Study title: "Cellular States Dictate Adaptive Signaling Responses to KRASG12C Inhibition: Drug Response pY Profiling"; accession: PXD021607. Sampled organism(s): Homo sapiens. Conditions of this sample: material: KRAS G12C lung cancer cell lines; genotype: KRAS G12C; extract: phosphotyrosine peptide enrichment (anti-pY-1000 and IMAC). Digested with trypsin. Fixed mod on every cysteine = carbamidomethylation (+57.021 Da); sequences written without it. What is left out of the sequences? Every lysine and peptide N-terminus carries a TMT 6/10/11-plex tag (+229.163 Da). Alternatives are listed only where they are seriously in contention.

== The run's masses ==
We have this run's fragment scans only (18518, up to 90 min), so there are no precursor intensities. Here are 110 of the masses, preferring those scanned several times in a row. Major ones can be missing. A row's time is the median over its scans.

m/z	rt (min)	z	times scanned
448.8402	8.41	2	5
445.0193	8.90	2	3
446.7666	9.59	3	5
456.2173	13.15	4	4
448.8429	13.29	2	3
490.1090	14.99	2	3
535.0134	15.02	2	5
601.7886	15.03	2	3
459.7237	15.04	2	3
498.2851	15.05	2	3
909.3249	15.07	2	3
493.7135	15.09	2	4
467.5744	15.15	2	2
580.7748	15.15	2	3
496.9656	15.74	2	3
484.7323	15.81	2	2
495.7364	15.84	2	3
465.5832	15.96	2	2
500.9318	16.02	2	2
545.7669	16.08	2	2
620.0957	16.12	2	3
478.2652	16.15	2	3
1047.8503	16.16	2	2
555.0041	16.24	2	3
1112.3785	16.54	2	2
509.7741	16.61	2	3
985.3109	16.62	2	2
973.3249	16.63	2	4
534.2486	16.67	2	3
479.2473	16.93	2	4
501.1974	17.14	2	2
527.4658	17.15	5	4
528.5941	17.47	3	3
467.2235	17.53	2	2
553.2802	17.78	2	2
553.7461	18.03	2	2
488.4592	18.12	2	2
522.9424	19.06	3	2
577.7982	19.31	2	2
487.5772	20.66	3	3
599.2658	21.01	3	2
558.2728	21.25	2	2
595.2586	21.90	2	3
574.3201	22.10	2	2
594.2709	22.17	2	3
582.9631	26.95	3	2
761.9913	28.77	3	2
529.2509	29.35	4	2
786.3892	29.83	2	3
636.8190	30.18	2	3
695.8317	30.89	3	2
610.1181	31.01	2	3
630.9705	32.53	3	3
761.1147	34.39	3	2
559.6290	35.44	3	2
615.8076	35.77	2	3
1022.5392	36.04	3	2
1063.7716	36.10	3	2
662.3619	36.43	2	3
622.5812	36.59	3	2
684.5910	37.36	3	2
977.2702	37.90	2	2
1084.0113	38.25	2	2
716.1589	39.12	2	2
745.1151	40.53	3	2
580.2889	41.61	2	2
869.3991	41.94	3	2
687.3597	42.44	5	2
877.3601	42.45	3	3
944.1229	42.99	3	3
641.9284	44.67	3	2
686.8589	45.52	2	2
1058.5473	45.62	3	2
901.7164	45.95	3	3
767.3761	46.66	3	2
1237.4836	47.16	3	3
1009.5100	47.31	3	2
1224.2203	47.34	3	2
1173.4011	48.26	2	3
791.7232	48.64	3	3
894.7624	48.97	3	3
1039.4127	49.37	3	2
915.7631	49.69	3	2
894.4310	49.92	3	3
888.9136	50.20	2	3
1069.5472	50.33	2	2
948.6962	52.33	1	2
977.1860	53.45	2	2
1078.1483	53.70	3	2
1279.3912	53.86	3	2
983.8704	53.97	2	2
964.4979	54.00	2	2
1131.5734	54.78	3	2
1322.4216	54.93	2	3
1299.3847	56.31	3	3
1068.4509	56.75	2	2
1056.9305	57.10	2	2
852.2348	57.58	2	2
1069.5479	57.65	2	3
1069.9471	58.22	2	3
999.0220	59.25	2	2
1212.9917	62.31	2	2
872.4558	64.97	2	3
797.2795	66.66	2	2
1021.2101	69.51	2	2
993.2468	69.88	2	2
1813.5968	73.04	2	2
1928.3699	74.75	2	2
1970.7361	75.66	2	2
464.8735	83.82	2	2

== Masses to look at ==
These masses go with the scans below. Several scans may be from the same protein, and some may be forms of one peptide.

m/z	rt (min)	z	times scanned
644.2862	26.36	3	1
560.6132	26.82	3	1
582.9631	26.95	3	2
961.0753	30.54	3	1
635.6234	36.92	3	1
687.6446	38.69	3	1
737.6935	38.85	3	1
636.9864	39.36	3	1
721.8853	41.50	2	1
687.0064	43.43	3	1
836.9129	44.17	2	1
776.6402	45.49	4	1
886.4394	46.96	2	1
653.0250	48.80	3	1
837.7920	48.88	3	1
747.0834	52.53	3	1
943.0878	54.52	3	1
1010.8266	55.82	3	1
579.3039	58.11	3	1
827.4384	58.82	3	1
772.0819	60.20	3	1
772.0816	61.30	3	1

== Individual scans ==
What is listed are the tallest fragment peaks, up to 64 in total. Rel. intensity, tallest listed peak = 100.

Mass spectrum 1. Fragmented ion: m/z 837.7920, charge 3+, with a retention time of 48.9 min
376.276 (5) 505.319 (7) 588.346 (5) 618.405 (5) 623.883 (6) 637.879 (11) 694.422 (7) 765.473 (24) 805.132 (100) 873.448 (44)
Assigned peaks:
ion	m/z
y1 +K	376.276
y2 +E	505.319
y3 +I	618.405
y4 +F	765.473
b6^2	588.346
b7^2 +V	637.879
b8^2 +I	694.422
b10^2 +Y[+79.9663]D	873.448
Peptide: DRETSKVIY[+79.9663]DFIEK selected as M+1 99%

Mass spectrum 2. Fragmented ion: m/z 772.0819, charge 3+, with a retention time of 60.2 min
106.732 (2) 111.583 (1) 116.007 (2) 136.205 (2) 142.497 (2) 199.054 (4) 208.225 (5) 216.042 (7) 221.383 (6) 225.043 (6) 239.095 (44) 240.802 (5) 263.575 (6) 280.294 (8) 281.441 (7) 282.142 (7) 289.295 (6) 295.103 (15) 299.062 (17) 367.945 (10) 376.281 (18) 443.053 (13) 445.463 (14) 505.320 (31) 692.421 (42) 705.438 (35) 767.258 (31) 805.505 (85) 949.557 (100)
Assigned peaks:
ion	m/z
y1 +K	376.281
y2 +E	505.320
y4 +SL	705.438
y6 +PF	949.557
b4	692.421
b5 +I	805.505
imm Y(ph)	216.042
Peptide: YVSLITSY[+79.9663]QPFSLEK selected as M+1 70%; else YVSLITS[+79.9663]YQPFSLEK selected as M+1 10%
The peaks do not settle the modification site.

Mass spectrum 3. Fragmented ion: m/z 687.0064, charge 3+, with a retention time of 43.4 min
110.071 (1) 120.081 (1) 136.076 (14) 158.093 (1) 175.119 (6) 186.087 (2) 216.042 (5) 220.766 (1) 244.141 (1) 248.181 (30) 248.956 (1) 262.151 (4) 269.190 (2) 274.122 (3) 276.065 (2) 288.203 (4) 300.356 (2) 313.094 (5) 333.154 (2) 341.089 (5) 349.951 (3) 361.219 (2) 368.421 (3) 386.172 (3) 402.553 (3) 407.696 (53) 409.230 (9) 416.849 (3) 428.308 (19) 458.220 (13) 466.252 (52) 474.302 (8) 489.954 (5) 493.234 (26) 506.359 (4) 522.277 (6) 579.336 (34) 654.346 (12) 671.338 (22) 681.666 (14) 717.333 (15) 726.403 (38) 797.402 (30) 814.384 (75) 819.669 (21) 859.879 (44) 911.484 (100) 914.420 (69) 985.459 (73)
Assigned peaks:
ion	m/z
y1 +R	175.119
y3 +PH	409.230
y4 +G	466.252
y5 +I	579.336
y6 +F	726.403
y8 +GQ	911.484
b2 +VV	428.308
b3 +Y[+79.9663]	671.338
b5 +EN	914.420
b6 +A	985.459
y1-NH3	158.093
p-H3PO4^3	654.346
NA internal	186.087
GQF internal	333.154
imm H	110.071
imm F	120.081
imm Y	136.076
imm Y(ph)	216.042
Peptide: VVY[+79.9663]ENAYGQFIGPHR 99%

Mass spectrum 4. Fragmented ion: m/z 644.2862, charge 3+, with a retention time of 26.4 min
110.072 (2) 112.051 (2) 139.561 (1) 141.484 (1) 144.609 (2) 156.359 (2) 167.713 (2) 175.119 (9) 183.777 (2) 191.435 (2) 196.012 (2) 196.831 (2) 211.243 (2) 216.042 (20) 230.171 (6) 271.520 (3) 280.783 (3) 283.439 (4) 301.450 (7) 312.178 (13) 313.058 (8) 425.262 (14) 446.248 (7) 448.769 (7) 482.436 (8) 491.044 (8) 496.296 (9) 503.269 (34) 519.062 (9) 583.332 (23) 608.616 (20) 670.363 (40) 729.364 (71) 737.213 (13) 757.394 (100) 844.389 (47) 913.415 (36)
Assigned peaks:
ion	m/z
y1 +R	175.119
y2 +H	312.178
y3 +I	425.262
y4 +A	496.296
y5 +S	583.332
y6 +S	670.363
y7 +S	757.394
b2 +DT	446.248
b3 +G	503.269
b5 +PE	729.364
b6 +D	844.389
b7-H2O	913.415
imm H	110.072
imm Y(ph)	216.042
intact tag	230.171
Peptide: DTGPEDSY[+79.9663]SSSAIHR 55%; else DTGPEDS[+79.9663]YSSSAIHR 40%
The peaks do not settle the modification site.

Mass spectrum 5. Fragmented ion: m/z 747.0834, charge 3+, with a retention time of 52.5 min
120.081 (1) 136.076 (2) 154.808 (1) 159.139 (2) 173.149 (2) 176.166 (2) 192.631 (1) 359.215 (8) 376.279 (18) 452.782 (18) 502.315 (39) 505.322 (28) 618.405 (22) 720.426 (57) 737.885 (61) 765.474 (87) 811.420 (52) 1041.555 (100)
Assigned peaks:
ion	m/z
y1 +K	376.279
y2 +E	505.322
y3 +I	618.405
y4 +F	765.474
b1 +E	359.215
b4^2 +TSK	452.782
b5^2 +V	502.315
b8^2 +IY[+79.9663]D	737.885
b9^2 +F	811.420
imm F	120.081
imm Y	136.076
Peptide: ETSKVIY[+79.9663]DFIEK 99%

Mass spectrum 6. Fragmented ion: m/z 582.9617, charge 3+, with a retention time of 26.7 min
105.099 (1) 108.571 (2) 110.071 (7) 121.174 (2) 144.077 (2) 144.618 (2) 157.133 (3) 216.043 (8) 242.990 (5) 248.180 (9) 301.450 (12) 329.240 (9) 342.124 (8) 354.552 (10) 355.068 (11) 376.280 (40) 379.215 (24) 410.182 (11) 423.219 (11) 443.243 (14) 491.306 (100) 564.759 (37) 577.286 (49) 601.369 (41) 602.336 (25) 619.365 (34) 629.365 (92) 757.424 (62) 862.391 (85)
Assigned peaks:
ion	m/z
y1 +K	376.280
y2 +D	491.306
y3 +Q	619.365
y4 +Y[+79.9663]	862.391
b1 +V	329.240
b3 +YH	629.365
b4 +Q	757.424
b4^2	379.215
b5^2 +Q	443.243
b6^2 +Y[+79.9663]	564.759
y3-NH3	602.336
a3	601.369
p-NH3^3	577.286
imm H	110.071
imm Y(ph)	216.043
Peptide: VYHQQY[+79.9663]QDK 99%

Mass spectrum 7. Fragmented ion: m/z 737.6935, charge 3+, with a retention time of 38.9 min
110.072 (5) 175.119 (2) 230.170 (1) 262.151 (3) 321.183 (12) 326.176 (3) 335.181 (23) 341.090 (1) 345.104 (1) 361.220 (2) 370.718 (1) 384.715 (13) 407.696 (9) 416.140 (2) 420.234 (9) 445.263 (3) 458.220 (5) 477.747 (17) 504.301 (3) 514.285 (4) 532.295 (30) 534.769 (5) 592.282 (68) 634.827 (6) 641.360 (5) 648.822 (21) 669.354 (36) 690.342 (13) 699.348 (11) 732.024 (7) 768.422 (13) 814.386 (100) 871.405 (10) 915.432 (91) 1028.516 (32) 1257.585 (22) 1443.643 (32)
Assigned peaks:
ion	m/z
y1 +R	175.119
y2 +S	262.151
y3 +V	361.220
y6 +PY[+79.9663]L	814.386
y6^2	407.696
y7 +T	915.432
y7^2	458.220
y8 +I	1028.516
y10 +ND	1257.585
y12 +AD	1443.643
b3 +GSA	445.263
b4 +S	532.295
b5 +H	669.354
b5^2	335.181
b6 +V	768.422
b6^2	384.715
b7^2 +A	420.234
b8^2 +D	477.747
b9^2 +N	534.769
b10^2 +D	592.282
b11^2 +I	648.822
b12^2 +T	699.348
b4-H2O	514.285
b5-H2O^2	326.176
b12-H2O^2	690.342
a4	504.301
a5	641.360
p-NH3^3	732.024
PY[+79.9663] internal	341.090
DND internal	345.104
ADND internal	416.140
imm H	110.072
intact tag	230.170
Peptide: GSASHVADNDITPY[+79.9663]LVSR 99%

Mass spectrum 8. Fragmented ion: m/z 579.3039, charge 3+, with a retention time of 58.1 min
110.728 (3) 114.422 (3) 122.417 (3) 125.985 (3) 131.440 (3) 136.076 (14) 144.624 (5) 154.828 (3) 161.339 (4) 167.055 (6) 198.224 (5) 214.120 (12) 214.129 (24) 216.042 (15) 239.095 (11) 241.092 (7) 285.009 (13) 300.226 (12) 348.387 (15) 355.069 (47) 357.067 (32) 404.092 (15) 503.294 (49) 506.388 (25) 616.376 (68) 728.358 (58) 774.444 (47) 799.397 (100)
Assigned peaks:
ion	m/z
y4	503.294
y5 +L	616.376
y7 +SA	774.444
b4	728.358
b5 +A	799.397
imm Y	136.076
imm Y(ph)	216.042
Peptide: IAAY[+79.9663]AYSALSQIR 90%

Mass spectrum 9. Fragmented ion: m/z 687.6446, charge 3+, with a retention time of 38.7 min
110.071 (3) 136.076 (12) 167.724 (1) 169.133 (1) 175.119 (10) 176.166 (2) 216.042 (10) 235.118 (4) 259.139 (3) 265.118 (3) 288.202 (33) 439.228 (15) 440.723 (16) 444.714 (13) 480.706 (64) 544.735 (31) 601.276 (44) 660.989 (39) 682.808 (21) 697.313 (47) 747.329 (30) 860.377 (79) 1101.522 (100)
Assigned peaks:
ion	m/z
y1 +R	175.119
y3 +YT	439.228
y5 +EE	697.313
y6 +Y	860.377
y8 +QL	1101.522
b5^2	480.706
b6^2 +Q	544.735
b7^2 +L	601.276
b8^2 +Y	682.808
b9^2 +E	747.329
y2-NH3	259.139
YT internal	265.118
imm Y	136.076
imm Y(ph)	216.042
Peptide: SREY[+79.9663]DQLYEEYTR 98%

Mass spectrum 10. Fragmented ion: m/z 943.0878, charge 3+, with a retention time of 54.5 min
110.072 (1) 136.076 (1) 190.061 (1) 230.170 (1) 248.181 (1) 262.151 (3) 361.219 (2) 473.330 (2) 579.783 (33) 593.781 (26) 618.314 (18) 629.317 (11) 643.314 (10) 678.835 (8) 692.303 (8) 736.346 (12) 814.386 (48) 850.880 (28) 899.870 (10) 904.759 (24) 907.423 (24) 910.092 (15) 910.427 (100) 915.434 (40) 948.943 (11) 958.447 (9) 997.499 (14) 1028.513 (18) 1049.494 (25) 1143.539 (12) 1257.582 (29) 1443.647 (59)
Assigned peaks:
ion	m/z
y2 +SR	262.151
y3 +V	361.219
y6 +PY[+79.9663]L	814.386
y7 +T	915.434
y8 +I	1028.513
y9 +D	1143.539
y10 +N	1257.582
y12 +AD	1443.647
b3 +LCD	618.314
b10^2	692.303
b14^2	899.870
y16-H3PO4^2	910.427
b8-H3PO4	1049.494
b9-H3PO4^2	593.781
b10-H3PO4^2	643.314
b11-H3PO4^2	678.835
b12-H3PO4^2	736.346
b14-H3PO4^2	850.880
b15-H3PO4^2	907.423
p-H3PO4^3	910.092
imm H	110.072
imm Y	136.076
intact tag	230.170
Peptide: LCDFGSAS[+79.9663]HVADNDITPY[+79.9663]LVSR selected as M+1 50%; else LCDFGS[+79.9663]ASHVADNDITPY[+79.9663]LVSR selected as M+1 50%
The peaks do not settle the modification site.

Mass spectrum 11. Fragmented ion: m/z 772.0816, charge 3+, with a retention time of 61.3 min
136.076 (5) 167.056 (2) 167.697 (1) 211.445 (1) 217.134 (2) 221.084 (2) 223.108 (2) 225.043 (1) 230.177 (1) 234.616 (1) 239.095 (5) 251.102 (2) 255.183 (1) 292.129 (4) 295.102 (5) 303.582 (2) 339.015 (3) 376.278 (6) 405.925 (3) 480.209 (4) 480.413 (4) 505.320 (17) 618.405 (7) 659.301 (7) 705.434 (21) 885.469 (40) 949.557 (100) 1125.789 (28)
Assigned peaks:
ion	m/z
y1 +K	376.278
y2 +E	505.320
y3 +L	618.405
y4 +S	705.434
y6 +PF	949.557
b3 +Y[+79.9663]VS	659.301
b5 +LI	885.469
SY-CO internal	223.108
SY internal	251.102
YQ internal	292.129
TSYQ internal	480.209
imm Y	136.076
Peptide: Y[+79.9663]VSLITSYQPFSLEK selected as M+1 90%; else YVS[+79.9663]LITSYQPFSLEK selected as M+1 5%
The peaks do not settle the modification site.

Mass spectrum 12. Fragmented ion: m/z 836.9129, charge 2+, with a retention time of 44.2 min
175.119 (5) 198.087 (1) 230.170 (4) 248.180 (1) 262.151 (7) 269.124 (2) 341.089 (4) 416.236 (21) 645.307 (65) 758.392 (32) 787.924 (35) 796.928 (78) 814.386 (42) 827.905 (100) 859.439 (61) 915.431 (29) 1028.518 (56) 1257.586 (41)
Relative to scan 7, the neutral mass is about 538.25 Da lighter. The peaks in common include that scan's y1, y2, y6, y7, y8 and y10.
Assigned peaks:
ion	m/z
y1 +R	175.119
y2 +S	262.151
y6	814.386
y7 +T	915.431
y8 +I	1028.518
y10 +ND	1257.586
b2 +AD	416.236
b4 +ND	645.307
b5 +I	758.392
b6 +T	859.439
p-H3PO4^2	787.924
p-H2O^2	827.905
PY[+79.9663] internal	341.089
intact tag	230.170
Peptide: ADNDITPY[+79.9663]LVSR 99%

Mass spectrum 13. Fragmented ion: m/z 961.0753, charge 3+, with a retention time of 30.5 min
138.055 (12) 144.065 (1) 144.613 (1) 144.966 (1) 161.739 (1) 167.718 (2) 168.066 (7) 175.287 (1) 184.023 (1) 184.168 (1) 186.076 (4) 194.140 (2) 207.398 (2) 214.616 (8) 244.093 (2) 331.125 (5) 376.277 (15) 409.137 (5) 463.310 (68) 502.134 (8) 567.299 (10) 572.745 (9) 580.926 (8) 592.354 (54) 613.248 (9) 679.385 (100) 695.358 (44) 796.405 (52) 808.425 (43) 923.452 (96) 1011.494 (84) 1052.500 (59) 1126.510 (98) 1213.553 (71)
Assigned peaks:
ion	m/z
y1 +K	376.277
y2 +S	463.310
y3 +E	592.354
y4 +S	679.385
y5 +E	808.425
y6 +D	923.452
y7 +E	1052.500
b3 +YSS	567.299
b4 +Q	695.358
b5 +T	796.405
b7 +SQ	1011.494
b9 +DS	1213.553
QD internal	244.093
SQD internal	331.125
SGNY[+79.9663] internal	502.134
Peptide: YSSQTSQDSGNY[+79.9663]SNEDESESK selected as M+1 55%; else YSSQTSQDSGNYS[+79.9663]NEDESESK selected as M+1 20%; else YSSQTSQDSGNY[+79.9663]SN[+0.9840]EDESESK 15%; else YSSQTSQDSGN[+0.9840]Y[+79.9663]SNEDESESK 5%

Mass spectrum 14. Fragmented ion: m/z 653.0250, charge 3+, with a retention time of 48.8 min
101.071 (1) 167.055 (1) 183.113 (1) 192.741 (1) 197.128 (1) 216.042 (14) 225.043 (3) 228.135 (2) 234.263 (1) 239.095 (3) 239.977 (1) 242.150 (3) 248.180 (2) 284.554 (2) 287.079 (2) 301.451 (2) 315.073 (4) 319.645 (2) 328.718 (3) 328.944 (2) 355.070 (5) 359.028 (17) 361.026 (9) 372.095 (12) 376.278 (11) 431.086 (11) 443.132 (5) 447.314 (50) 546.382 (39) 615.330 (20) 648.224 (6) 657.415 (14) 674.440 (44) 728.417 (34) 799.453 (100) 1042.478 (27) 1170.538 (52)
Assigned peaks:
ion	m/z
y1 +K	376.278
y2 +A	447.314
y3 +V	546.382
y4 +Q	674.440
b4	615.330
b5 +L	728.417
b6 +A	799.453
b7 +Y[+79.9663]	1042.478
b8 +Q	1170.538
y4-NH3	657.415
QV internal	228.135
QL internal	242.150
AY[+79.9663]-CO internal	287.079
AY[+79.9663] internal	315.073
Y[+79.9663]Q internal	372.095
AY[+79.9663]Q internal	443.132
imm Q	101.071
imm Y(ph)	216.042
Peptide: AQADLAY[+79.9663]QLQVAK 99%

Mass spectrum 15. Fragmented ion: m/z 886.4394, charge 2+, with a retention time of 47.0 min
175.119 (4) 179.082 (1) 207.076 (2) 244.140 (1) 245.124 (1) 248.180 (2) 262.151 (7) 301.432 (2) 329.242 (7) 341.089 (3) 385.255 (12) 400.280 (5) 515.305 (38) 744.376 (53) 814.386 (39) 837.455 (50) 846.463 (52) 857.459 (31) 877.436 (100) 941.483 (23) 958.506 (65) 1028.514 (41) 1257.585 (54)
Compared with scan 12, this peptide measures about 99.05 Da heavier. The peaks in common include that scan's y1, y2, y6, y8 and y10. Moved by the same mass: that scan's b4 to 744.376 (b5 here), b5 to 857.459 (b6 here), b6 to 958.506 (b7 here).
Assigned peaks:
ion	m/z
y1 +R	175.119
y2 +S	262.151
y6	814.386
y8 +IT	1028.514
y10 +ND	1257.585
b1 +V	329.242
b2 +A	400.280
b3 +D	515.305
b5 +ND	744.376
b6 +I	857.459
b7 +T	958.506
y2-H2O	244.140
y2-NH3	245.124
b7-NH3	941.483
p-H3PO4^2	837.455
p-H2O^2	877.436
PY[+79.9663] internal	341.089
Peptide: VADNDITPY[+79.9663]LVSR 90%

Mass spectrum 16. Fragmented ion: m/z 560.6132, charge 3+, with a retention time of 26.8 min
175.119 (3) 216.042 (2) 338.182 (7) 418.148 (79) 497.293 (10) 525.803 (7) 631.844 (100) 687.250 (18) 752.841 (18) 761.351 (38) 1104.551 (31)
Assigned peaks:
ion	m/z
y1 +R	175.119
y2 +Y[+79.9663]	418.148
y5 +GPD	687.250
b4^2	497.293
b5^2 +G	525.803
b7^2 +PD	631.844
imm Y(ph)	216.042
Peptide: YKNEGPDY[+79.9663]R 80%

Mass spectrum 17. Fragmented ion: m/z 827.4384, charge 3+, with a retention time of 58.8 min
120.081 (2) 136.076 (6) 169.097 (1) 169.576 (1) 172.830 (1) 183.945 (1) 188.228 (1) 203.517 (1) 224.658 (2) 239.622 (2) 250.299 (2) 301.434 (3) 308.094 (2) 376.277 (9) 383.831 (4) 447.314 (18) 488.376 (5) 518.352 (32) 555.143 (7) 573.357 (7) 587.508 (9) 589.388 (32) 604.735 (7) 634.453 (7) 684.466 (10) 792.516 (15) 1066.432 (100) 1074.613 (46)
Assigned peaks:
ion	m/z
y1 +K	376.277
y2 +A	447.314
y3 +A	518.352
y4 +A	589.388
y11	1074.613
b6	1066.432
imm Y	136.076
Peptide: SYDY[+79.9663]DLIIIGGGSGGLAAAK selected as M+1 60%; else SY[+79.9663]DYDLIIIGGGSGGLAAAK selected as M+1 30%
The peaks do not settle the modification site.

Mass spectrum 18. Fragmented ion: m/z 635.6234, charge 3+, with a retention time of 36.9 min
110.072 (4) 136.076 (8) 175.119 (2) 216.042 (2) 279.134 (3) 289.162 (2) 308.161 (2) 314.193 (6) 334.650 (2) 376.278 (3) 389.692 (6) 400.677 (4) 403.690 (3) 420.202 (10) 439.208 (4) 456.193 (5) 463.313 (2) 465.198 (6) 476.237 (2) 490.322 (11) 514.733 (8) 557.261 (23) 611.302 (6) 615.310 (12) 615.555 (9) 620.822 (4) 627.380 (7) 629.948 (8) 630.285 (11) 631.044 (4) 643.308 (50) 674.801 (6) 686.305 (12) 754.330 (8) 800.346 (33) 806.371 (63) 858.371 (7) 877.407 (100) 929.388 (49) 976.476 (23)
Assigned peaks:
ion	m/z
y1 +R	175.119
y2 +N	289.162
y3 +M	420.202
y4 +H	557.261
y4^2	279.134
y5 +E	686.305
y6 +N	800.346
y6^2	400.677
y7 +E	929.388
y7^2	465.198
y8^2 +V	514.733
b3 +Y[+79.9663]GI	643.308
b4 +Y	806.371
b5 +A	877.407
b6 +V	976.476
y5-H2O^2	334.650
y7-H2O^2	456.193
a3	615.310
p-NH3^3	629.948
imm H	110.072
imm Y	136.076
imm Y(ph)	216.042
p-NH3^3 isotope	630.285
Peptide: Y[+79.9663]GIYAVENEHMNR 99%

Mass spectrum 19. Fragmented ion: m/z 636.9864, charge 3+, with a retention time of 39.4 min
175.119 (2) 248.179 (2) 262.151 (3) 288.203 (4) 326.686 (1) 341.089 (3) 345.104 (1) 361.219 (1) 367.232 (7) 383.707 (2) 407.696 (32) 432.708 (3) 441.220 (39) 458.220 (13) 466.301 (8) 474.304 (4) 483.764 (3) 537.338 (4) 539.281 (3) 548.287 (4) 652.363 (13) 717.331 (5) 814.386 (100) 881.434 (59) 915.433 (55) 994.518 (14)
Relative to scan 15, the neutral mass is about 137.07 Da heavier. The peaks in common include that scan's y1, y2 and y6. Moved by the same mass: scan 15's b3 to 652.363 (b4 here), b5 to 881.434 (b6 here), b6 to 994.518 (b7 here).
Assigned peaks:
ion	m/z
y1 +R	175.119
y2 +S	262.151
y3 +V	361.219
y4 +L	474.304
y5 +Y[+79.9663]	717.331
y6 +P	814.386
y6^2	407.696
y7 +T	915.433
y7^2	458.220
b1 +H	367.232
b2 +V	466.301
b3 +A	537.338
b4 +D	652.363
b4^2	326.686
b5^2 +N	383.707
b6 +D	881.434
b6^2	441.220
b7 +I	994.518
b8^2 +T	548.287
b6-NH3^2	432.708
b8-H2O^2	539.281
PY[+79.9663] internal	341.089
DND internal	345.104
Peptide: HVADNDITPY[+79.9663]LVSR 99%

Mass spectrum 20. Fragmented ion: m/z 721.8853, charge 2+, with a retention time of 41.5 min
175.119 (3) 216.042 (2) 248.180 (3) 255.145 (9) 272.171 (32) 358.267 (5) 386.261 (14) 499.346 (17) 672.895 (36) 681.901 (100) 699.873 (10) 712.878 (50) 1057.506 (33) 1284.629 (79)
Assigned peaks:
ion	m/z
y1 +R	175.119
y2 +P	272.171
y8	1057.506
b2 +GV	386.261
b3 +I	499.346
y2-NH3	255.145
a2	358.267
p-H3PO4^2	672.895
p-H2O^2	712.878
imm Y(ph)	216.042
Peptide: GVISY[+79.9663]QTLPR 85%

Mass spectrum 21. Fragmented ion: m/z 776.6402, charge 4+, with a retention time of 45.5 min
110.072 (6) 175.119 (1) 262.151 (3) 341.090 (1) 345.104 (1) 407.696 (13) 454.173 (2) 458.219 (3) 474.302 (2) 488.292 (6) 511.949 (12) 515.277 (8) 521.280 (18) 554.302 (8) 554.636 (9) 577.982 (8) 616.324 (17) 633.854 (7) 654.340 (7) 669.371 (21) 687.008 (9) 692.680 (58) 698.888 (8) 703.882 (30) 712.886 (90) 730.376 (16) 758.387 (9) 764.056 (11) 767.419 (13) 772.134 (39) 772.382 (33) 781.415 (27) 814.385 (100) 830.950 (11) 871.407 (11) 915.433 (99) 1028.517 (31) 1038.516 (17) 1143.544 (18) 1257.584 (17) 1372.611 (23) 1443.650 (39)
Against scan 7, this peptide measures about 892.47 Da heavier. Recurring here: that scan's y2, y6, y6^2, y7, y7^2, y8, y10 and y12. Shifted by that mass, divided by the ion's charge: scan 7's b5^2 to 781.415 (b10^2 here), b6^2 to 830.950 (b11^2 here), b10^2 to 1038.516 (b15^2 here).
Assigned peaks:
ion	m/z
y1 +R	175.119
y2 +S	262.151
y4 +LV	474.302
y6 +PY[+79.9663]	814.385
y6^2	407.696
y7 +T	915.433
y7^2	458.219
y8 +I	1028.517
y9 +D	1143.544
y10 +N	1257.584
y11 +D	1372.611
y12 +A	1443.650
b4^2	488.292
b7^2 +FGS	633.854
b8^2 +A	669.371
b9^2 +S	712.886
b10^2 +H	781.415
b10^3	521.280
b11^2 +V	830.950
b11^3	554.302
b12^3 +A	577.982
b13^3 +D	616.324
b14^3 +N	654.340
b15^2 +D	1038.516
b15^3	692.680
b16^3 +I	730.376
b17^3 +T	764.056
b9-H2O^2	703.882
p-H2O^4	772.134
p-NH3^4	772.382
PY[+79.9663] internal	341.090
DND internal	345.104
PY[+79.9663]L internal	454.173
imm H	110.072
b11^3 isotope	554.636
Peptide: KLCDFGSASHVADNDITPY[+79.9663]LVSR 99%

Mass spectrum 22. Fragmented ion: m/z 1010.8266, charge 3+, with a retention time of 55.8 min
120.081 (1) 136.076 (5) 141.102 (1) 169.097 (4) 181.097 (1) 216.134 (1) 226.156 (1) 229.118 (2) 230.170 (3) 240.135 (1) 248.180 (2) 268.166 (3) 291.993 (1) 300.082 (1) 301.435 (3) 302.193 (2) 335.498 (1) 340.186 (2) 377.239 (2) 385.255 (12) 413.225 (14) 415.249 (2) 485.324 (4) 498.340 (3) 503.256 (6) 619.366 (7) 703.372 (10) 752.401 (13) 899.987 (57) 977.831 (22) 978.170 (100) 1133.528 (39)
Assigned peaks:
ion	m/z
y3 +PIR	385.255
y4 +I	498.340
y7^2 +GGK	485.324
y14^2	899.987
b1 +F	377.239
b3 +LE	619.366
b8-H3PO4	1133.528
p-H3PO4^3	977.831
imm F	120.081
imm Y	136.076
intact tag	230.170
p-H3PO4^3 isotope	978.170
Peptide: FLEENS[+79.9663]SDPTY[+79.9663]TSSLGGKIPIR selected as M+1 35%; else FLEENSS[+79.9663]DPTY[+79.9663]TSSLGGKIPIR selected as M+1 30%
The peaks do not settle the modification site.

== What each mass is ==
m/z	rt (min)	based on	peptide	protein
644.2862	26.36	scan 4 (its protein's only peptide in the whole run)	DTGPEDSY[+79.9663]SSSAIHR (site uncertain)	FRMD6 (rests on one peptide)
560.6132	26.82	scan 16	YKNEGPDY[+79.9663]R (uncertain)	PLEKHA5, if the peptide is right
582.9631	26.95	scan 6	VYHQQY[+79.9663]QDK	PIK3R2
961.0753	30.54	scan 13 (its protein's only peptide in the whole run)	YSSQTSQDSGNY[+79.9663]SNEDESESK selected as M+1 (modification uncertain)	IFNAR1 (rests on one peptide)
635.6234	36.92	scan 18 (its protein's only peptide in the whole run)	Y[+79.9663]GIYAVENEHMNR	VTI1B (rests on one peptide)
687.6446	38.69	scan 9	SREY[+79.9663]DQLYEEYTR	PIK3R2
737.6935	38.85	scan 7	GSASHVADNDITPY[+79.9663]LVSR	PRP4K
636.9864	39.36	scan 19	HVADNDITPY[+79.9663]LVSR	PRP4K
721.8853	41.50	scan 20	GVISY[+79.9663]QTLPR	PLEKHA5
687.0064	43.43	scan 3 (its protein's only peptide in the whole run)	VVY[+79.9663]ENAYGQFIGPHR	TXNRD1 (rests on one peptide)
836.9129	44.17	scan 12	ADNDITPY[+79.9663]LVSR	PRP4K
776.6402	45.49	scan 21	KLCDFGSASHVADNDITPY[+79.9663]LVSR	PRP4K
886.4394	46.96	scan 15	VADNDITPY[+79.9663]LVSR	PRP4K
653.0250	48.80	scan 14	AQADLAY[+79.9663]QLQVAK	FLOT1
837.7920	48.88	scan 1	DRETSKVIY[+79.9663]DFIEK selected as M+1	WASL
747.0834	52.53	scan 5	ETSKVIY[+79.9663]DFIEK	WASL
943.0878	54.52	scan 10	LCDFGSAS[+79.9663]HVADNDITPY[+79.9663]LVSR selected as M+1 (site uncertain)	PRP4K
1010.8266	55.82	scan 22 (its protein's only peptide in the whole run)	FLEENS[+79.9663]SDPTY[+79.9663]TSSLGGKIPIR selected as M+1 (only a guess)	EPHB4, if the peptide is right (rests on one peptide)
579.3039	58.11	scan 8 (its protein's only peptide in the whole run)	IAAY[+79.9663]AYSALSQIR	LAMTOR1 (rests on one peptide)
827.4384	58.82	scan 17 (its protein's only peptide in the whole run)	SYDY[+79.9663]DLIIIGGGSGGLAAAK selected as M+1 (site uncertain)	TXNRD1 (rests on one peptide)
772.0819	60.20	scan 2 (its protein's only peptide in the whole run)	YVSLITSY[+79.9663]QPFSLEK selected as M+1 (site uncertain)	IFNGR1 (rests on one peptide)
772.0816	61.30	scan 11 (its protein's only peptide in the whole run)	Y[+79.9663]VSLITSYQPFSLEK selected as M+1 (site uncertain)	IFNGR1 (rests on one peptide)

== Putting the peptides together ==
- Scans 1 and 5: 2 peptides of Actin nucleation-promoting factor WASL (WASL, O00401). These scans cover residues 248-261 of its 505 residues.
- Scans 3 and 17: 2 peptides of Thioredoxin reductase 1, cytoplasmic (TXNRD1, Q16881). These scans cover residues 160-179 and 275-289 of its 649 residues.
- Scans 6 and 9: 2 peptides of Phosphatidylinositol 3-kinase regulatory subunit beta (PIK3R2, O00459). These scans cover residues 448-469 of its 728 residues.
- Scans 7, 10, 12, 15, 19 and 21: 6 peptides of Serine/threonine-protein kinase PRP4 homolog (PRP4K, Q13523). These scans cover residues 831-853 of its 1007 residues.